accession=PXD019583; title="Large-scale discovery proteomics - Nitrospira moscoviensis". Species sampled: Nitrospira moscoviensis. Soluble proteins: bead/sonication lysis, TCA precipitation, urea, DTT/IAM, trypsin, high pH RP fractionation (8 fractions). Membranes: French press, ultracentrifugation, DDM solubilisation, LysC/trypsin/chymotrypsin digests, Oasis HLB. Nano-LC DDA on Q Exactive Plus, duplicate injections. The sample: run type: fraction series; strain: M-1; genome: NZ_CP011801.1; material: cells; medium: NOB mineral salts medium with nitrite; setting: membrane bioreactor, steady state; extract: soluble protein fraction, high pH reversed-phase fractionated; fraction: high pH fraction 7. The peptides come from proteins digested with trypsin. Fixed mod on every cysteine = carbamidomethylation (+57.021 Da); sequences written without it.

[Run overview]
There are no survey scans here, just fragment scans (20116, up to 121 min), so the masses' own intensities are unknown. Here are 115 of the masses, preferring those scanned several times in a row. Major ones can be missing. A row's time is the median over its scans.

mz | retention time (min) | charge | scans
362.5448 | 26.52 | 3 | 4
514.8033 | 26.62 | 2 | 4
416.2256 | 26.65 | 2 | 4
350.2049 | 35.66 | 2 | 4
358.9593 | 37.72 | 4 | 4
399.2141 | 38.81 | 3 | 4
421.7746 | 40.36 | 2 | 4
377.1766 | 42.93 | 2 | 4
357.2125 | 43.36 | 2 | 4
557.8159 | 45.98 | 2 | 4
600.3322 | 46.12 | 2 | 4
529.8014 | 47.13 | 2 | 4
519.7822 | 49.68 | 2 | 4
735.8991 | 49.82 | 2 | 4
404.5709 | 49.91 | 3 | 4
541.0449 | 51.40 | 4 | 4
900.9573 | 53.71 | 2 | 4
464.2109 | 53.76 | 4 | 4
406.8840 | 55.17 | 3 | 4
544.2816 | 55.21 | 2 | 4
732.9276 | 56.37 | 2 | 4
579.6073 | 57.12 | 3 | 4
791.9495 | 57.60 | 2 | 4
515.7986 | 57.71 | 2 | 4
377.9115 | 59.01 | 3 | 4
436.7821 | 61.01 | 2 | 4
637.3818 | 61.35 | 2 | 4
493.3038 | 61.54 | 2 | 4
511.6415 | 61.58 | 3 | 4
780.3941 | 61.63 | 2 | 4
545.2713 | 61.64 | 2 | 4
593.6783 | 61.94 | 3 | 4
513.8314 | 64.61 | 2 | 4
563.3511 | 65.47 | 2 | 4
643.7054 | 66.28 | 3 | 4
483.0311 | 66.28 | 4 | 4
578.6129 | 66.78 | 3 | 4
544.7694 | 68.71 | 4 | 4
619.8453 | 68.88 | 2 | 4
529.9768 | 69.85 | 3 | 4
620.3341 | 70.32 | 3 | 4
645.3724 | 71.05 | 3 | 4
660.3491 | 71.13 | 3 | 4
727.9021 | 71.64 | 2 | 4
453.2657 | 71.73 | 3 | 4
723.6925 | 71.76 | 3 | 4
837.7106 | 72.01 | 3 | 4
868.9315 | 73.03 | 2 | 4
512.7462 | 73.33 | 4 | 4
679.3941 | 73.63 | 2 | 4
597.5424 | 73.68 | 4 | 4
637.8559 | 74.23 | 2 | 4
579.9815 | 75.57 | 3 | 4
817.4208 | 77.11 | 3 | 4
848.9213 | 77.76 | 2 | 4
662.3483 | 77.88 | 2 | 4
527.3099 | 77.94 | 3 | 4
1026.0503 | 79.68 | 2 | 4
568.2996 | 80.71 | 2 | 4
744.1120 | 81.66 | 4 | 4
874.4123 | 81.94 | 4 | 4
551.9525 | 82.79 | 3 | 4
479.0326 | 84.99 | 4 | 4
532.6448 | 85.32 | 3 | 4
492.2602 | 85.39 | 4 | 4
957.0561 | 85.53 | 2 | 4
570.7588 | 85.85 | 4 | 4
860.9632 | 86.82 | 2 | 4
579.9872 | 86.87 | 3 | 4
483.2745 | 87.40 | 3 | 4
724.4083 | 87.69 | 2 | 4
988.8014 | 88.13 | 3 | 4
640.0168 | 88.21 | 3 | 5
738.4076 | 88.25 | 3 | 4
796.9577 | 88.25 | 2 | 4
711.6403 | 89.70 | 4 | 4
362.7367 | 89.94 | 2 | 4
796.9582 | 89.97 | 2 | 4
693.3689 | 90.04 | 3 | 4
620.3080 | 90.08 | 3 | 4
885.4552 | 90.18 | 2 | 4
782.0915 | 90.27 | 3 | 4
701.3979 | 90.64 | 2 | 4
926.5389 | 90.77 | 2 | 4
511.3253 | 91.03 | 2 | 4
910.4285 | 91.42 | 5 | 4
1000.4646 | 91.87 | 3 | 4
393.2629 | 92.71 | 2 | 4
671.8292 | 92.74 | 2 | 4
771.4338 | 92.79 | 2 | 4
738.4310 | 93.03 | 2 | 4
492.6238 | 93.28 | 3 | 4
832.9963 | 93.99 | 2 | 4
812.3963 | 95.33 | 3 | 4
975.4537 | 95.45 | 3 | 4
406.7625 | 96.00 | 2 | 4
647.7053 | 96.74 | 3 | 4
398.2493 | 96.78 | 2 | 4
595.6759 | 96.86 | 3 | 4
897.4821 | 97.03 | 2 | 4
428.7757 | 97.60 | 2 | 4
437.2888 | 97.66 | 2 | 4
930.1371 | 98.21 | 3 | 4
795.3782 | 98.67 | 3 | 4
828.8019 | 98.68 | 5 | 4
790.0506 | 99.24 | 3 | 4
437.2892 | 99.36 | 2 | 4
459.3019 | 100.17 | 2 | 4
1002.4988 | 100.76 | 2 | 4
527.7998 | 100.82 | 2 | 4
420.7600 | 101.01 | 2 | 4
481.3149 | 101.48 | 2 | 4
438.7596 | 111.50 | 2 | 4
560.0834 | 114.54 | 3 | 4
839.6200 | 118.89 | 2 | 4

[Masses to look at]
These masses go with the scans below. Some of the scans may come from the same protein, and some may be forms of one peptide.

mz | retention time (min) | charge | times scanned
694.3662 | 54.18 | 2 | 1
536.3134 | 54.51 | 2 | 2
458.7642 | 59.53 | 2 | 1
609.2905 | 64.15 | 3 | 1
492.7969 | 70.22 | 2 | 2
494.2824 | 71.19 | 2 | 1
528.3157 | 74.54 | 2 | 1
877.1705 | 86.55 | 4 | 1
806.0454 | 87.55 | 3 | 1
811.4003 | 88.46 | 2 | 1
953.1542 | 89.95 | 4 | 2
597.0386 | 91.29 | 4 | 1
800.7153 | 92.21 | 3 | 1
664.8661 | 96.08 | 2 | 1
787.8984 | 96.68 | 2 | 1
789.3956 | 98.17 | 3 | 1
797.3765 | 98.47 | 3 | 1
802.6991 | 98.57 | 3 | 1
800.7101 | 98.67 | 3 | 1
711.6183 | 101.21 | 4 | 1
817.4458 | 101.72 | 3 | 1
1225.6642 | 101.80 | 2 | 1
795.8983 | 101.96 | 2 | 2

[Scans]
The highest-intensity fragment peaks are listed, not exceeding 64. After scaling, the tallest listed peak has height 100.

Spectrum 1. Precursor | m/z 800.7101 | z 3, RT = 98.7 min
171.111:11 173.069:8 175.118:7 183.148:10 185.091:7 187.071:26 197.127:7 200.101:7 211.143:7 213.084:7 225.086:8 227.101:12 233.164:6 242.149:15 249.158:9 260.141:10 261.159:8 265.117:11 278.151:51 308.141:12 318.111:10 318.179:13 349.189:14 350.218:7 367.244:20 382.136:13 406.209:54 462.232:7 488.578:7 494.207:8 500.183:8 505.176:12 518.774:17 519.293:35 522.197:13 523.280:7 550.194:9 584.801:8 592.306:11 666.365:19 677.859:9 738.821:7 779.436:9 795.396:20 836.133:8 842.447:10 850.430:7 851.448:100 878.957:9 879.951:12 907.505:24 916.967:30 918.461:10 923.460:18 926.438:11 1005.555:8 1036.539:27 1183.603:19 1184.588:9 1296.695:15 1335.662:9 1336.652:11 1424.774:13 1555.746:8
Candidate: ADYWM[+15.9949]PLRPESDGSLFLGAMK
Match confidence: 0.90
Source protein: a variant or close relative of Putative Nitrite oxidoreductase, alpha subunit (NITMOv2_4538, A0A0K2GJY5)
Marked peaks:
  187.071 b2
  242.149 int. LGA
  260.141 y2-H2O
  278.151 y2
  318.179 int. FLG
  349.189 y3
  367.244 int. PLR
  406.209 y4
  519.293 y5
  666.365 y6

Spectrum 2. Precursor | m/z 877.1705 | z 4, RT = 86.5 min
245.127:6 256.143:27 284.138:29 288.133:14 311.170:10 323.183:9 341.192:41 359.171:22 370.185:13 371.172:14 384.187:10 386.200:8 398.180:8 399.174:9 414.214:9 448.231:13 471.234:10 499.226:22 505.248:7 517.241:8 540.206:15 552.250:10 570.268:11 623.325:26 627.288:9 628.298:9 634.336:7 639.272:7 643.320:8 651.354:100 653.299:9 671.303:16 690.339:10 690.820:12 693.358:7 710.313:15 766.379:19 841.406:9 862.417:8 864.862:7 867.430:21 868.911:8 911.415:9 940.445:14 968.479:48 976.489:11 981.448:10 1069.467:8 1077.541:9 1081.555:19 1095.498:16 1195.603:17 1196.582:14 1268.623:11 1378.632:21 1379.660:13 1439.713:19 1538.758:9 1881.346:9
Candidate: AGTWTATPWSGAGIAVHTGEDPFNITTDPNVHGK
Match confidence: 0.90
Source protein: a variant or close relative of Putative Nitrite oxidoreductase, alpha subunit (NITMOv2_4538, A0A0K2GJY5)
Marked peaks:
  245.127 int. PF
  256.143 int. PW-CO
  284.138 int. PW
  288.133 int. TW
  311.170 int. PNV
  323.183 y3-H2O
  341.192 y3
  359.171 int. WTA
  371.172 int. PWS
  398.180 b4-H2O
  448.231 y12^3+
  499.226 b5-H2O
  505.248 int. PNVHG
  517.241 b5
  570.268 b6-H2O
  634.336 y6-NH3
  651.354 y6
  671.303 b7-H2O
  766.379 y7
  867.430 y8
  968.479 y9
  981.448 y18-NH3^2+
  1081.555 y10
  1195.603 y11
  1439.713 y13

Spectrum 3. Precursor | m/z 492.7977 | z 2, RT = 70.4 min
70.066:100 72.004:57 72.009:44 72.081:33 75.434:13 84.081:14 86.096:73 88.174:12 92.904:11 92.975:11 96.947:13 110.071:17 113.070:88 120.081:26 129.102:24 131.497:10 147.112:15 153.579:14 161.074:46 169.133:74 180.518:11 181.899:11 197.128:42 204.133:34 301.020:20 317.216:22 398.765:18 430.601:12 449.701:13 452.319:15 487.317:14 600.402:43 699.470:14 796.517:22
Candidate: GMPVLGILGK
Match confidence: 0.99
Source protein: Putative Nitrite oxidoreductase, alpha subunit (NITMOv2_4538, A0A0K2GJY5)
Marked peaks:
  70.066 P immonium
  72.081 V immonium
  84.081 K-NH3 immonium
  86.096 L/I immonium
  129.102 y1-H2O
  147.112 y1
  161.074 a2
  169.133 int. PV-CO
  197.128 int. PV
  204.133 y2
  317.216 y3
  398.765 y8^2+
  487.317 y5
  600.402 y6
  699.470 y7
  796.517 y8

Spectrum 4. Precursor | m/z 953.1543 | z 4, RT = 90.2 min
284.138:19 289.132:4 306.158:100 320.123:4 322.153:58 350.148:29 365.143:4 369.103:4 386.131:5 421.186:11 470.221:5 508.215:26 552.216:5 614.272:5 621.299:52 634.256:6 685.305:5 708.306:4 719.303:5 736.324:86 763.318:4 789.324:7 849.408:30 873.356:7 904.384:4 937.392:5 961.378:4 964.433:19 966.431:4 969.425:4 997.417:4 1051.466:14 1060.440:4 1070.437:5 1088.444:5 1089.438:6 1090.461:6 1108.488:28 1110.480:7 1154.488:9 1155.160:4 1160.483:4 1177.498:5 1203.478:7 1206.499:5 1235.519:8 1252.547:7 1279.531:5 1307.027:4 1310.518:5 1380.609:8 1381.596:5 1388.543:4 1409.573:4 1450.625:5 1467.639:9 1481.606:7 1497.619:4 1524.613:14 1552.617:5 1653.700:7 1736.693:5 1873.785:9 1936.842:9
Candidate: YWSNYTWHGDQNPAH[+15.9949]PWW[+15.9949]SGAQGSDIDLSDMR
Match confidence: 0.15
Other contenders: YWSNYTWHGDQNP[+15.9949]AHPWW[+15.9949]SGAQGSDIDLSDMR (0.15); none of these (0.70)
Source protein: Putative Nitrite oxidoreductase, alpha subunit (NITMOv2_4538, A0A0K2GJY5), if the peptide is right
Marked peaks (best match):
  284.138 int. PW
  289.132 y2-NH3
  306.158 y2
  322.153 a2
  350.148 b2
  365.143 int. SNY
  421.186 y3
  508.215 y4
  621.299 y5
  719.303 y6-NH3
  736.324 y6
  849.408 y7
  937.392 b15^2+
  964.433 y8
  1051.466 y9
  1070.437 b17-NH3^2+
  1108.488 y10
  1310.518 b10
  1524.613 a12
  1552.617 b12
  1653.700 y15
  1936.842 y17

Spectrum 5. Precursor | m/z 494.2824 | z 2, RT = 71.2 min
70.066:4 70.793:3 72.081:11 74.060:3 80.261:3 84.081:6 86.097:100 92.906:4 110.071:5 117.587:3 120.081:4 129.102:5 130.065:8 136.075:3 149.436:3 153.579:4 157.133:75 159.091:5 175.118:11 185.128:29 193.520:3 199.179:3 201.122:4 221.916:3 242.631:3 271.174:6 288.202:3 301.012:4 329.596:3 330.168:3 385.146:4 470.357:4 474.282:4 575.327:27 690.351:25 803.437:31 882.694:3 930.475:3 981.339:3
Candidate: ALLDTWIR
Match confidence: 0.99
Source protein: Putative Nitrite oxidoreductase, alpha subunit (NITMOv2_4538, A0A0K2GJY5)
Marked peaks:
  74.060 T immonium
  86.097 L/I immonium
  157.133 a2
  159.091 W immonium
  175.118 y1
  185.128 b2
  271.174 y2-NH3
  288.202 y2
  474.282 y3
  575.327 y4
  690.351 y5
  803.437 y6

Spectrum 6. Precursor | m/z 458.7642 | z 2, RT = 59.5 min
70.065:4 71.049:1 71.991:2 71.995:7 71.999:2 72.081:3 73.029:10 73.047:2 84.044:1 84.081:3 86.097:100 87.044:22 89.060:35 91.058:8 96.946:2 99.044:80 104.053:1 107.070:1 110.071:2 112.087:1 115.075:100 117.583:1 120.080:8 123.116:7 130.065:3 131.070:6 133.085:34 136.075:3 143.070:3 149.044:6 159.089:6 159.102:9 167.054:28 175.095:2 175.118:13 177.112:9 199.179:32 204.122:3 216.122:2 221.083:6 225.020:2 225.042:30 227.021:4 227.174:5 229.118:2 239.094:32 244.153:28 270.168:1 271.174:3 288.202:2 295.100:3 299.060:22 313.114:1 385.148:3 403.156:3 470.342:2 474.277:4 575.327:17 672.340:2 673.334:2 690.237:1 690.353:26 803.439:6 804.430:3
Against scan 5, this peptide measures about 71.04 Da lighter. The peaks in common include that scan's y1, y2, y3, y4, y5 and y6.
Candidate: LLDTWIR
Match confidence: 0.95
Source protein: Putative Nitrite oxidoreductase, alpha subunit (NITMOv2_4538, A0A0K2GJY5)
Marked peaks:
  86.097 L/I immonium
  112.087 R-NH3 immonium
  159.089 W immonium
  175.118 y1
  199.179 a2
  227.174 b2
  271.174 y2-NH3
  288.202 y2
  385.148 int. DTW-H2O
  403.156 int. DTW
  474.277 y3
  575.327 y4
  672.340 y5-H2O
  690.353 y5
  803.439 y6

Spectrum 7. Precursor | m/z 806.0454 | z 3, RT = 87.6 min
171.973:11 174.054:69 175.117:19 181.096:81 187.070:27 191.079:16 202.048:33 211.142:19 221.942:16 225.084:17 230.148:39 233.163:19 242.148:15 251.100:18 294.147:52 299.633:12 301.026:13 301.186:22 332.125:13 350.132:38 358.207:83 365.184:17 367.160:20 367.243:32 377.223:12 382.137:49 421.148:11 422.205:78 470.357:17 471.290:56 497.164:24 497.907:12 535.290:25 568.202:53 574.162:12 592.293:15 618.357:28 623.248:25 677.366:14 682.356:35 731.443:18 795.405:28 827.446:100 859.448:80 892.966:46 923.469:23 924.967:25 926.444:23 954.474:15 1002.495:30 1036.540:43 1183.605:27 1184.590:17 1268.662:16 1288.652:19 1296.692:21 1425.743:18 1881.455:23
Compared with scan 1, the neutral mass is about 16.01 Da heavier. The peaks in common include that scan's b2. Shifted by that mass: scan 1's y4 to 422.205, y5 to 535.290, y6 to 682.356.
Candidate: ADYWM[+15.9949]PLRPESDGSLFLGAM[+15.9949]K
Match confidence: 0.90
Source protein: a variant or close relative of Putative Nitrite oxidoreductase, alpha subunit (NITMOv2_4538, A0A0K2GJY5)
Marked peaks:
  187.070 b2
  230.148 y2-CH4SO
  294.147 y2
  301.186 y3-CH4SO
  332.125 b3-H2O
  350.132 b3
  358.207 y4-CH4SO
  365.184 y3
  422.205 y4
  471.290 y5-CH4SO
  535.290 y5
  618.357 y6-CH4SO
  682.356 y6
  731.443 y7-CH4SO

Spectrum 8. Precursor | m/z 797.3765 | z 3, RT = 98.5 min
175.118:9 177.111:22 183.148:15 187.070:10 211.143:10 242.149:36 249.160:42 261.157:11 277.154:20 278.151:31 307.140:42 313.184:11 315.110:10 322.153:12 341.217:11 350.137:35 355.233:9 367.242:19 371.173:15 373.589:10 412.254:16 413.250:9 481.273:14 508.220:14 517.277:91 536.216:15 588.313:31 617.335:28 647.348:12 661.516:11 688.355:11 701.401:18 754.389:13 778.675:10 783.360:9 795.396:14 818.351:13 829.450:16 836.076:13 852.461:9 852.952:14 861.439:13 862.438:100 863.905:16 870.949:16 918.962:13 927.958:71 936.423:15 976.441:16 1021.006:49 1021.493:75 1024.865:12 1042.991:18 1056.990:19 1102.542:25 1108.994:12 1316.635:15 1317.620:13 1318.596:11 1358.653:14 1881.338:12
Candidate: ADYWMPLRPESDGALFLGAMK with a sodium ion in place of a proton (+21.982 Da); the site is not settled
Match confidence: 0.40
Other contenders: none of these (0.60)
Source protein: Putative Nitrite oxidoreductase, alpha subunit (NITMOv2_4538, A0A0K2GJY5), if the peptide is right
Marked peaks:
  187.070 b2
  242.149 int. GAL
  278.151 y2
  350.137 b3
  367.242 int. PLR
  508.220 a4
  536.216 b4
  862.438 y16^2+
  918.962 y17-H2O^2+
  927.958 y17^2+
  936.423 b16^2+
  1021.006 y18^2+
  1021.493 b18^2+
  1056.990 b19^2+
  1102.542 y19^2+

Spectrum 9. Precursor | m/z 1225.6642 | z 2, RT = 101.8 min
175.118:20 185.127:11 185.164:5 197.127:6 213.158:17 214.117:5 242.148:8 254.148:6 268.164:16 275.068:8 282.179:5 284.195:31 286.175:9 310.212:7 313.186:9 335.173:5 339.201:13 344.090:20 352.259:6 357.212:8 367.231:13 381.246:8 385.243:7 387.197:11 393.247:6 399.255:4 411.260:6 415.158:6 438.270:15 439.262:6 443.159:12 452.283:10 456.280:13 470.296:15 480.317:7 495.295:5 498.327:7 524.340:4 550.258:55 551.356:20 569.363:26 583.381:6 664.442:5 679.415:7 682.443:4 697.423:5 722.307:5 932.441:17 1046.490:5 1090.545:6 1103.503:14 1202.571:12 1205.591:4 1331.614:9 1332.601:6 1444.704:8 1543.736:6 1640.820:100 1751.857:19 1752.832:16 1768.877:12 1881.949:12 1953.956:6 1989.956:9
Candidate: VLALTALQPVIEVGNPLGDYPDR
Match confidence: 0.95
Source protein: Putative Nitrite oxidoreductase, alpha subunit (NITMOv2_4538, A0A0K2GJY5)
Marked peaks:
  175.118 y1
  185.127 int. LA
  185.164 a2
  197.127 int. PV
  213.158 b2
  242.148 int. LQ
  268.164 int. PLG
  284.195 b3
  286.175 int. ALT
  310.212 int. PVI
  313.186 int. ALQ
  339.201 int. LQP
  357.212 int. ALTA
  387.197 y3
  399.255 int. LALT
  438.270 int. LQPV
  480.317 b5-H2O
  498.327 b5
  550.258 y4
  551.356 b6-H2O
  569.363 b6
  664.442 b7-H2O
  682.443 b7
  722.307 y6
  932.441 y8
  1046.490 y9
  1103.503 y10
  1202.571 y11
  1331.614 y12
  1444.704 y13
  1640.820 y15
  1751.857 y16-NH3
  1768.877 y16
  1881.949 y17

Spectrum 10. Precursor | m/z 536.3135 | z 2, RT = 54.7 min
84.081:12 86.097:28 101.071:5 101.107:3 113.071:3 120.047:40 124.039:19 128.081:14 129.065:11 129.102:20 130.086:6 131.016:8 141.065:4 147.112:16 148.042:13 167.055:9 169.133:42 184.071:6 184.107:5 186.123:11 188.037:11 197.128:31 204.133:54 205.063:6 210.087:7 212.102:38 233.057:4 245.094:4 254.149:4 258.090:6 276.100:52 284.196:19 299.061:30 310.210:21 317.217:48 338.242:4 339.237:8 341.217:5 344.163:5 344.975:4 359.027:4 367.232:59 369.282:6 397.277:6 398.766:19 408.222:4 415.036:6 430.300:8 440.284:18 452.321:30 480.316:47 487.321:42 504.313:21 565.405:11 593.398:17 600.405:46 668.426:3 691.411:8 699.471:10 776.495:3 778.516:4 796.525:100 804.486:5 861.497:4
Against scan 3, this peptide measures about 87.03 Da heavier. Shared peaks include scan 3's y1, y2, y3, y5, y6, y7, y8 and y8^2+.
Candidate: AGM[+15.9949]PVLGILGK
Match confidence: 0.99
Source protein: Putative Nitrite oxidoreductase, alpha subunit (NITMOv2_4538, A0A0K2GJY5)
Marked peaks:
  84.081 K-NH3 immonium
  86.097 L/I immonium
  101.071 a2
  101.107 K immonium
  129.065 b2
  129.102 y1-H2O
  130.086 y1-NH3
  147.112 y1
  169.133 int. PV-CO
  186.123 y2-H2O
  197.128 int. PV
  204.133 y2
  205.063 int. GM[+15.9949]
  212.102 b3-CH4SO
  245.094 int. M[+15.9949]P
  258.090 b3-H2O
  276.100 b3
  284.196 int. LGI
  310.210 int. PVL
  317.217 y3
  341.217 int. GILG
  344.163 int. M[+15.9949]PV
  367.232 int. PVLG
  397.277 int. LGIL
  398.766 y8^2+
  408.222 b5-CH4SO
  430.300 y4
  480.316 int. PVLGI
  487.321 y5
  504.313 prec-CH4SO^2+
  593.398 int. PVLGIL
  600.405 y6
  691.411 b8-CH4SO
  699.471 y7
  796.525 y8

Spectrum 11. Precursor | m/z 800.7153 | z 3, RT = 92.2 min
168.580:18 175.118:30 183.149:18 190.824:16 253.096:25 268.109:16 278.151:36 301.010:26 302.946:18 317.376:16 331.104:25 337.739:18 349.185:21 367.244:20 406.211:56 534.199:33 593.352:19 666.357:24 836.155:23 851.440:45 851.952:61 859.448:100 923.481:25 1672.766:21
Same precursor as scan 1, but 6 min earlier. Recurring here: scan 1's y2, y3, y4 and y6.
Candidate: ADYWM[+15.9949]PLRPESDGSLFLGAMK
Match confidence: 0.90
Source protein: a variant or close relative of Putative Nitrite oxidoreductase, alpha subunit (NITMOv2_4538, A0A0K2GJY5)
Marked peaks:
  278.151 y2
  349.185 y3
  367.244 int. PLR
  406.211 y4
  666.357 y6
  859.448 y16^2+
  923.481 y9

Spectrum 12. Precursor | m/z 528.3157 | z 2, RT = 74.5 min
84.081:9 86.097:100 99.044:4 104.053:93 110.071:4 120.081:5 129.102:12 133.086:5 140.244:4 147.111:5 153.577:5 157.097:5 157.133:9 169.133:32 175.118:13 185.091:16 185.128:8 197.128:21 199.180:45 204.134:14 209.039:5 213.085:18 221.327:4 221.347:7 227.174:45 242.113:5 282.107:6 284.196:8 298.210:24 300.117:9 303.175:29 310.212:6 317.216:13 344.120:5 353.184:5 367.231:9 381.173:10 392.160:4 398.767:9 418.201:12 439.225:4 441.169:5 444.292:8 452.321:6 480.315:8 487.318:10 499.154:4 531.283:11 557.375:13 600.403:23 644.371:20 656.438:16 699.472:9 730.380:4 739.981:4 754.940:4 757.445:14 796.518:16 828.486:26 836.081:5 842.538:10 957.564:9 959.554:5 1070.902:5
Relative to scan 10, the neutral mass is about 16.00 Da lighter. The peaks in common include that scan's y1, y2, y3, y5, y6, y7, y8 and y8^2+.
Candidate: AGMPVLGILGK
Match confidence: 0.99
Source protein: Putative Nitrite oxidoreductase, alpha subunit (NITMOv2_4538, A0A0K2GJY5)
Marked peaks:
  84.081 K-NH3 immonium
  86.097 L/I immonium
  104.053 M immonium
  129.102 y1-H2O
  147.111 y1
  204.134 y2
  284.196 int. LGI
  310.212 int. PVL
  317.216 y3
  367.231 int. PVLG
  398.767 y8^2+
  480.315 int. PVLGI
  487.318 y5
  600.403 y6
  699.472 y7
  796.518 y8
Another precursor seems to contribute: LLAILLDAGR/2 at m/z 527.83, with y1 175.118, b2 227.174, b3 298.210, y3 303.175, y4 418.201, y5 531.283, y6 644.371, y8 828.486

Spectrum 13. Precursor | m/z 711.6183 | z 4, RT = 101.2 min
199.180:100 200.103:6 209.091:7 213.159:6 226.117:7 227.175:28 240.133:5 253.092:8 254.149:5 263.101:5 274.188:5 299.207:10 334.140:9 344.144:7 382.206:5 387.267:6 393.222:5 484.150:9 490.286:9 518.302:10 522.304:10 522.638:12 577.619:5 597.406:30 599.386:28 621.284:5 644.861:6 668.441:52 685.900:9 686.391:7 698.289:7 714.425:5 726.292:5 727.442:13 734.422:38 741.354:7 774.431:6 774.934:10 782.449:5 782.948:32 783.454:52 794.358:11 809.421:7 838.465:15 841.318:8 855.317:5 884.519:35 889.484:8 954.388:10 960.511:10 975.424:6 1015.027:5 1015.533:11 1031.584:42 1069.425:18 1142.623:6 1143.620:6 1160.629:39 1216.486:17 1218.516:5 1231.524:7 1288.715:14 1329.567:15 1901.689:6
Candidate: IIVDENMHDIDFLKEFTDAPILVR
Match confidence: 0.90
Source protein: a variant or close relative of Putative Nitrite oxidoreductase, alpha subunit (NITMOv2_4538, A0A0K2GJY5)
Marked peaks:
  199.180 a2
  213.159 int. IV
  227.175 b2
  253.092 int. HD
  263.101 int. DF
  274.188 y2
  299.207 y5^2+
  344.144 int. VDE
  387.267 y3
  597.406 y5
  644.861 y11^2+
  668.441 y6
  774.934 y13^2+
  884.519 y8
  1015.027 y17^2+
  1015.533 y17^2+ isotope
  1031.584 y9
  1142.623 y10-H2O
  1143.620 y10-NH3
  1160.629 y10
  1288.715 y11

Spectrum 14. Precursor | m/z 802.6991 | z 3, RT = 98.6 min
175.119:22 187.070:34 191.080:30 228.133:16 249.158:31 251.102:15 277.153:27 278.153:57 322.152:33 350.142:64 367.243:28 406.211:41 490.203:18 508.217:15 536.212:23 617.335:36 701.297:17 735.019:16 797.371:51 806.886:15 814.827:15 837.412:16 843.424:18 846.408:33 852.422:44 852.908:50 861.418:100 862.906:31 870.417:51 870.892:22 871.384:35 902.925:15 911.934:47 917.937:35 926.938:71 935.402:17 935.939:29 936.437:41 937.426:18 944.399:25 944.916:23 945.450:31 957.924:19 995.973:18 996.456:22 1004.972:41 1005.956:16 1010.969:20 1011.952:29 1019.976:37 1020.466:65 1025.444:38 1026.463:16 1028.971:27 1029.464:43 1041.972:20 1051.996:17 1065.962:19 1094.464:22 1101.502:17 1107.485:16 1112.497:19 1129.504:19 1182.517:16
Candidate: ADYWMPLRPESDGALFLGAMK with a calcium ion in place of two protons (+37.947 Da) (unlocalised)
Match confidence: 0.40
Other contenders: none of these (0.60)
Source protein: Putative Nitrite oxidoreductase, alpha subunit (NITMOv2_4538, A0A0K2GJY5), if the peptide is right
Marked peaks:
  187.070 b2
  278.153 y2
  350.142 b3
  367.243 int. PLR
  406.211 y4
  508.217 a4
  536.212 b4
  861.418 y16-H2O^2+
  870.417 y16^2+
  926.938 y17-H2O^2+
  935.402 b16-H2O^2+
  935.939 y17^2+
  936.437 y17^2+ isotope
  944.399 b16^2+
  1019.976 y18-H2O^2+
  1020.466 b18-H2O^2+
  1028.971 y18^2+
  1029.464 b18^2+
  1101.502 y19-H2O^2+

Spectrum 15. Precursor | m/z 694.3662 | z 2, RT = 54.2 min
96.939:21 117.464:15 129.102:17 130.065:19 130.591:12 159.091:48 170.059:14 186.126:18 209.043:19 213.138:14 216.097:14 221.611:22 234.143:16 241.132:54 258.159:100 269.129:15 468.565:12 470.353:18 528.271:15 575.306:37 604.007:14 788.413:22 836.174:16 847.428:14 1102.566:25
Candidate: WVTNVNVLNNSK
Match confidence: 0.90
Source protein: a variant or close relative of Putative Nitrite oxidoreductase, alpha subunit (NITMOv2_4538, A0A0K2GJY5)
Marked peaks:
  129.102 y1-H2O
  159.091 W immonium
  216.097 int. TN
  234.143 y2
  258.159 a2
  575.306 y5
  788.413 y7
  1102.566 y10

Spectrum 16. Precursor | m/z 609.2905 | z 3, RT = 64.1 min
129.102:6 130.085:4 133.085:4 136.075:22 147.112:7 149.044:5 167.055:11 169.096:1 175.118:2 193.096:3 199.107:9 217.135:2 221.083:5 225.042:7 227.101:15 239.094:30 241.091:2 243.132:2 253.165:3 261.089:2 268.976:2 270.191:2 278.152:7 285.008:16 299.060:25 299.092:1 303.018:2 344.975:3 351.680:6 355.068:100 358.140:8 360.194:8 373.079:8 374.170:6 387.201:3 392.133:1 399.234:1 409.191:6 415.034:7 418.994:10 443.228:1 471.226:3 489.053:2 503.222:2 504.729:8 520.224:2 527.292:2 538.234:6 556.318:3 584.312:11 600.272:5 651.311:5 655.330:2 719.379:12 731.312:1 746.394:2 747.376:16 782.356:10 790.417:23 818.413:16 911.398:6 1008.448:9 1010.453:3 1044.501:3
Candidate: LREQGYAPEMIEMMK
Match confidence: 0.99
Source protein: Putative Nitrite oxidoreductase, alpha subunit (NITMOv2_4538, A0A0K2GJY5)
Marked peaks:
  129.102 y1-H2O
  130.085 y1-NH3
  136.075 Y immonium
  147.112 y1
  253.165 b2-NH3
  270.191 b2
  278.152 y2
  358.140 int. PEM
  374.170 int. EMI
  399.234 b3
  409.191 y3
  471.226 int. REQG
  504.729 y8^2+
  520.224 y4-H2O
  527.292 b4
  538.234 y4
  556.318 a5
  584.312 b5
  651.311 y5
  719.379 a6
  731.312 int. PEMIEM
  747.376 b6
  782.356 y6
  790.417 a7
  818.413 b7
  911.398 y7
  1008.448 y8
  1044.501 b9

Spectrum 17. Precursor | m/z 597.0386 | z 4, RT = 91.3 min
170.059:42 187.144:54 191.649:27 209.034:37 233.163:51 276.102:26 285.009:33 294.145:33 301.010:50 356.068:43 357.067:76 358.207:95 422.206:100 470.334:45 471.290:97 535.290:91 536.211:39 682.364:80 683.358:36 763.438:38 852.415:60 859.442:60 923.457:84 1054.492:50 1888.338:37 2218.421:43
Candidate: ADYWMPLRPESDGALFLGAM[+15.9949]K via the M+1 peak
Match confidence: 0.90
Source protein: Putative Nitrite oxidoreductase, alpha subunit (NITMOv2_4538, A0A0K2GJY5)
Marked peaks:
  276.102 int. GAM[+15.9949]
  294.145 y2
  358.207 y4-CH4SO
  422.206 y4
  471.290 y5-CH4SO
  535.290 y5
  536.211 b4
  682.364 y6
  859.442 y16^2+

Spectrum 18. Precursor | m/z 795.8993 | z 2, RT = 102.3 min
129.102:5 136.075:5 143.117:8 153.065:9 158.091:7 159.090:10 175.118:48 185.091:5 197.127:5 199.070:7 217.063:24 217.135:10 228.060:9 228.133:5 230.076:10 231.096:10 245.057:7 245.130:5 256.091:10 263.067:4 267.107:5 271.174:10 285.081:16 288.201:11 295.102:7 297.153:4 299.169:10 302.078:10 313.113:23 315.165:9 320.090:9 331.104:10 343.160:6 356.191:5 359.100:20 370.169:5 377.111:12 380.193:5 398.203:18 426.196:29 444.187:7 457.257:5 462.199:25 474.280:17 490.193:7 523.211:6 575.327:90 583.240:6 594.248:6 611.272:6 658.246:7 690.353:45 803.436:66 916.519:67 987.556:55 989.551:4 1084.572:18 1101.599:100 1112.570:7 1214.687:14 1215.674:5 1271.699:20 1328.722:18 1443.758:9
Compared with scan 5, the neutral mass is about 603.23 Da heavier. Recurring here: scan 5's y1, y2, y3, y4, y5 and y6.
Candidate: M[+15.9949]N[+0.9840]GGINALLDTWIR
Match confidence: 0.99
Source protein: Putative Nitrite oxidoreductase, alpha subunit (NITMOv2_4538, A0A0K2GJY5)
Marked peaks:
  158.091 y1-NH3
  159.090 W immonium
  175.118 y1
  199.070 b2-CH4SO
  228.133 int. IN
  230.076 int. N[+0.9840]GG
  245.057 b2-H2O
  256.091 b3-CH4SO
  263.067 b2
  271.174 y2-NH3
  288.201 y2
  299.169 int. INA
  302.078 b3-H2O
  313.113 b4-CH4SO
  320.090 b3
  343.160 int. N[+0.9840]GGI
  356.191 int. GINA
  359.100 b4-H2O
  377.111 b4
  426.196 b5-CH4SO
  457.257 y3-NH3
  462.199 a5
  474.280 y3
  490.193 b5
  575.327 y4
  611.272 b7-CH4SO
  658.246 b7-NH3
  690.353 y5
  803.436 y6
  916.519 y7
  987.556 y8
  1084.572 y9-NH3
  1101.599 y9
  1214.687 y10
  1271.699 y11
  1328.722 y12
  1443.758 y13

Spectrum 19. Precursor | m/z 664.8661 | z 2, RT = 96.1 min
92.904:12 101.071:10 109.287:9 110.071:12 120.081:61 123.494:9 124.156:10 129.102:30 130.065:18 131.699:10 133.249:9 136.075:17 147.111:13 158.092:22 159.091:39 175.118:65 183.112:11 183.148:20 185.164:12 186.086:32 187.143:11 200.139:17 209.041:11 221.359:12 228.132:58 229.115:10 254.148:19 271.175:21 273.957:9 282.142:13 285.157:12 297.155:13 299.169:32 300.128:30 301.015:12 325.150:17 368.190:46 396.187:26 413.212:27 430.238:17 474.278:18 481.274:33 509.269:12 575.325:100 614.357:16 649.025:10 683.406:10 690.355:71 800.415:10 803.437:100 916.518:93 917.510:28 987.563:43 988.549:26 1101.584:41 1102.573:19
Against scan 5, this peptide measures about 341.17 Da heavier. The peaks in common include that scan's y1, y3, y4, y5 and y6.
Candidate: GGINALLDTWIR
Match confidence: 0.99
Source protein: Putative Nitrite oxidoreductase, alpha subunit (NITMOv2_4538, A0A0K2GJY5)
Marked peaks:
  158.092 y1-NH3
  159.091 W immonium
  175.118 y1
  186.086 int. NA
  200.139 a3
  228.132 b3
  229.115 int. LD
  271.175 y2-NH3
  285.157 int. GIN
  299.169 int. INA
  325.150 b4-NH3
  396.187 b5-NH3
  413.212 b5
  474.278 y3
  509.269 b6-NH3
  575.325 y4
  690.355 y5
  803.437 y6
  916.518 y7
  987.563 y8
  1101.584 y9

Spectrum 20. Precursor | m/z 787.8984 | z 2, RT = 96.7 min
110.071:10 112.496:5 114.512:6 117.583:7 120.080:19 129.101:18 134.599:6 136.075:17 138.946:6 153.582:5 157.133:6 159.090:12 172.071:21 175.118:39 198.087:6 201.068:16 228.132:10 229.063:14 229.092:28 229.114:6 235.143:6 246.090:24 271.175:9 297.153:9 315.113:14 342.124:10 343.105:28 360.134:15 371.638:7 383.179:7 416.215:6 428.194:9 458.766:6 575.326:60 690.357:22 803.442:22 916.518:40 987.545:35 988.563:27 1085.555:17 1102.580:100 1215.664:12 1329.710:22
Against scan 18, this peptide measures about 16.00 Da lighter. Shared peaks include scan 18's y1, y4, y5, y6, y7 and y8.
Candidate: MNGGIN[+0.9840]ALLDTWIR
Match confidence: 0.99
Source protein: Putative Nitrite oxidoreductase, alpha subunit (NITMOv2_4538, A0A0K2GJY5)
Marked peaks:
  159.090 W immonium
  172.071 int. NG
  175.118 y1
  228.132 int. GGI
  229.063 b2-NH3
  229.092 int. NGG
  246.090 b2
  271.175 y2-NH3
  342.124 b4-H2O
  343.105 b4-NH3
  360.134 b4
  458.766 y7^2+
  575.326 y4
  690.357 y5
  803.442 y6
  916.518 y7
  987.545 y8
  1085.555 y9-NH3
  1102.580 y9
  1215.664 y10
  1329.710 y12

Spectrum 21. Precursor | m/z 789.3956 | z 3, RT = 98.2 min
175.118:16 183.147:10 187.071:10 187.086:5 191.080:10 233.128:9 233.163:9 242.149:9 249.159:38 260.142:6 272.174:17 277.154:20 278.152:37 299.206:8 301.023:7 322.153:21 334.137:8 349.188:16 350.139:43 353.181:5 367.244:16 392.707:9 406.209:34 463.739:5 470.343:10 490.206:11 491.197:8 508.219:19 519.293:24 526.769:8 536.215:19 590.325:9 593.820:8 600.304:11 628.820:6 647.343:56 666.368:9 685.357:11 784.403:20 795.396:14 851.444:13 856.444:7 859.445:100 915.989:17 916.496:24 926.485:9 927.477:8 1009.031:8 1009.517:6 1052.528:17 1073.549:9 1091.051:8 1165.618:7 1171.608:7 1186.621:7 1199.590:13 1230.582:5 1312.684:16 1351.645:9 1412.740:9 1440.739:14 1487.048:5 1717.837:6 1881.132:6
Candidate: ADYWIPLRPESDGSLFLGAMK
Match confidence: 0.99
Source protein: a variant or close relative of Putative Nitrite oxidoreductase, alpha subunit (NITMOv2_4538, A0A0K2GJY5)
Marked peaks:
  187.071 b2
  242.149 int. LGA
  260.142 y2-H2O
  278.152 y2
  349.188 y3
  350.139 b3
  367.244 int. PLR
  406.209 y4
  508.219 a4
  519.293 y5
  536.215 b4
  666.368 y6
  859.445 b7
  915.989 y17^2+
  916.496 y17^2+ isotope
  1009.031 y18^2+
  1009.517 b18^2+
  1351.645 y13

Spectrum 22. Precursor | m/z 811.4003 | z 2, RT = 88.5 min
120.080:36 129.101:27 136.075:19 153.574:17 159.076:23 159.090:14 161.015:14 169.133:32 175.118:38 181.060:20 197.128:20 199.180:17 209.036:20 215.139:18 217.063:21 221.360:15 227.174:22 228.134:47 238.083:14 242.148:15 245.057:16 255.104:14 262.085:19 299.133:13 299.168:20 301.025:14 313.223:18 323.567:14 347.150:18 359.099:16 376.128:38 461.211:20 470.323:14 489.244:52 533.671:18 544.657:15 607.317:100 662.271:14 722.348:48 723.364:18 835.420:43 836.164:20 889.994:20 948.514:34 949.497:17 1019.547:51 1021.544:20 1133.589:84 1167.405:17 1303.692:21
Candidate: M[+15.9949]NGGINALLDTW[+31.9898]IR
Match confidence: 0.85
Other contenders: none of these (0.15)
Source protein: Putative Nitrite oxidoreductase, alpha subunit (NITMOv2_4538, A0A0K2GJY5)
Marked peaks:
  159.090 W immonium
  175.118 y1
  199.180 int. LL-CO
  227.174 int. LL
  228.134 int. IN
  245.057 b2-NH3
  262.085 b2
  299.168 int. INA
  359.099 b4-NH3
  376.128 b4
  489.244 y3-NH3
  607.317 y4
  722.348 y5
  835.420 y6
  948.514 y7
  1019.547 y8
  1133.589 y9
  1303.692 y11

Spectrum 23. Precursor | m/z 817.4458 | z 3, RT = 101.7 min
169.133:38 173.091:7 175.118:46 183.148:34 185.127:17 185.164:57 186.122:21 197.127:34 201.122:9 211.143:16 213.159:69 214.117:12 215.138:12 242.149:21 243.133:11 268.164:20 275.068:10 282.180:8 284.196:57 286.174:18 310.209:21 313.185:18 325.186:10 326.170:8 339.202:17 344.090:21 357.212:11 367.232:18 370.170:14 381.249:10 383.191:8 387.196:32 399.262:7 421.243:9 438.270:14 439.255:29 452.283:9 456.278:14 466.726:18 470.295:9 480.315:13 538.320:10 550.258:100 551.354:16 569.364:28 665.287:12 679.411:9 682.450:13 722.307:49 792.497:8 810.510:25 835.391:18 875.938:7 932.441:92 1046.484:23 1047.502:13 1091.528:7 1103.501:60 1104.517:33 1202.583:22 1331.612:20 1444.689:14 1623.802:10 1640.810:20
The same neutral mass as scan 9, in a different charge state and at about the same time. Recurring here: that scan's y6, y8, y9, y10, y11, y12, y13 and y15.
Candidate: VLALTALQPVIEVGNPLGDYPDR
Match confidence: 0.99
Source protein: Putative Nitrite oxidoreductase, alpha subunit (NITMOv2_4538, A0A0K2GJY5)
Marked peaks:
  169.133 int. PV-CO
  173.091 int. TA
  175.118 y1
  183.148 int. PL-CO
  185.127 int. LA
  185.164 a2
  197.127 int. PV
  211.143 int. PL
  213.159 b2
  215.138 int. LT
  242.149 int. LQ
  243.133 int. IE
  268.164 int. PLG
  284.196 b3
  286.174 int. ALT
  310.209 int. PVI
  313.185 int. ALQ
  325.186 int. QPV
  339.202 int. LQP
  357.212 int. ALTA
  370.170 y3-NH3
  383.191 int. PLGD
  387.196 y3
  399.262 int. LALT
  438.270 int. LQPV
  439.255 int. PVIE
  466.726 y8^2+
  480.315 b5-H2O
  538.320 int. PVIEV
  550.258 y4
  551.354 b6-H2O
  569.364 b6
  665.287 y5
  682.450 b7
  722.307 y6
  792.497 b8-H2O
  810.510 b8
  835.391 y7
  875.938 y16-H2O^2+
  932.441 y8
  1046.484 y9
  1103.501 y10
  1202.583 y11
  1331.612 y12
  1444.689 y13
  1623.802 y15-NH3
  1640.810 y15

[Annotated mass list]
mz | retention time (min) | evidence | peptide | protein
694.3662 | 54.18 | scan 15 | WVTNVNVLNNSK | a variant or close relative of Putative Nitrite oxidoreductase, alpha subunit (A0A0K2GJY5)
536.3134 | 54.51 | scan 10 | AGM[+15.9949]PVLGILGK | Putative Nitrite oxidoreductase, alpha subunit (A0A0K2GJY5)
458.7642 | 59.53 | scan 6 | LLDTWIR | Putative Nitrite oxidoreductase, alpha subunit (A0A0K2GJY5)
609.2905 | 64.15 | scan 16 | LREQGYAPEMIEMMK | Putative Nitrite oxidoreductase, alpha subunit (A0A0K2GJY5)
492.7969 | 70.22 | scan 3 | GMPVLGILGK | Putative Nitrite oxidoreductase, alpha subunit (A0A0K2GJY5)
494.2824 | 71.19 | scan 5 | ALLDTWIR | Putative Nitrite oxidoreductase, alpha subunit (A0A0K2GJY5)
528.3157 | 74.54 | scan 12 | AGMPVLGILGK | Putative Nitrite oxidoreductase, alpha subunit (A0A0K2GJY5)
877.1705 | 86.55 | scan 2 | AGTWTATPWSGAGIAVHTGEDPFNITTDPNVHGK | a variant or close relative of Putative Nitrite oxidoreductase, alpha subunit (A0A0K2GJY5)
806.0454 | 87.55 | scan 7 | ADYWM[+15.9949]PLRPESDGSLFLGAM[+15.9949]K | a variant or close relative of Putative Nitrite oxidoreductase, alpha subunit (A0A0K2GJY5)
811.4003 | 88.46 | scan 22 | M[+15.9949]NGGINALLDTW[+31.9898]IR | Putative Nitrite oxidoreductase, alpha subunit (A0A0K2GJY5)
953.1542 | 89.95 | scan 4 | YWSNYTWHGDQNPAH[+15.9949]PWW[+15.9949]SGAQGSDIDLSDMR (only a guess) | Putative Nitrite oxidoreductase, alpha subunit (A0A0K2GJY5), if the peptide is right
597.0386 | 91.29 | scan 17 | ADYWMPLRPESDGALFLGAM[+15.9949]K via the M+1 peak | Putative Nitrite oxidoreductase, alpha subunit (A0A0K2GJY5)
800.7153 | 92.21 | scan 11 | ADYWM[+15.9949]PLRPESDGSLFLGAMK | a variant or close relative of Putative Nitrite oxidoreductase, alpha subunit (A0A0K2GJY5)
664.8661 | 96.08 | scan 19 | GGINALLDTWIR | Putative Nitrite oxidoreductase, alpha subunit (A0A0K2GJY5)
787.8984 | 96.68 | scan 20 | MNGGIN[+0.9840]ALLDTWIR | Putative Nitrite oxidoreductase, alpha subunit (A0A0K2GJY5)
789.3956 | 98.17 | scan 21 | ADYWIPLRPESDGSLFLGAMK | a variant or close relative of Putative Nitrite oxidoreductase, alpha subunit (A0A0K2GJY5)
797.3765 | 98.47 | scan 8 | ADYWMPLRPESDGALFLGAMK and a sodium ion in place of a proton (+21.982 Da), position not fixed by the fragments (only a guess) | Putative Nitrite oxidoreductase, alpha subunit (A0A0K2GJY5), if the peptide is right
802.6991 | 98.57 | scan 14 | ADYWMPLRPESDGALFLGAMK with a calcium ion in place of two protons (+37.947 Da); the site is not settled (only a guess) | Putative Nitrite oxidoreductase, alpha subunit (A0A0K2GJY5), if the peptide is right
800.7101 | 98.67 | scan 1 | ADYWM[+15.9949]PLRPESDGSLFLGAMK | a variant or close relative of Putative Nitrite oxidoreductase, alpha subunit (A0A0K2GJY5)
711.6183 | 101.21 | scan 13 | IIVDENMHDIDFLKEFTDAPILVR | a variant or close relative of Putative Nitrite oxidoreductase, alpha subunit (A0A0K2GJY5)
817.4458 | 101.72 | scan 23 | VLALTALQPVIEVGNPLGDYPDR | Putative Nitrite oxidoreductase, alpha subunit (A0A0K2GJY5)
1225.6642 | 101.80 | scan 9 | VLALTALQPVIEVGNPLGDYPDR | Putative Nitrite oxidoreductase, alpha subunit (A0A0K2GJY5)
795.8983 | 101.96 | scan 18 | M[+15.9949]N[+0.9840]GGINALLDTWIR | Putative Nitrite oxidoreductase, alpha subunit (A0A0K2GJY5)

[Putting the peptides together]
- Scans 1, 2, 3, 5, 6, 7, 9, 10, 11, 12, 13, 15, 16, 17, 18, 19, 20, 21, 22 and 23: 14 peptides of Putative Nitrite oxidoreductase, alpha subunit (NITMOv2_4538, A0A0K2GJY5) or of its close relatives. Scans 4, 8 and 14 may belong here too.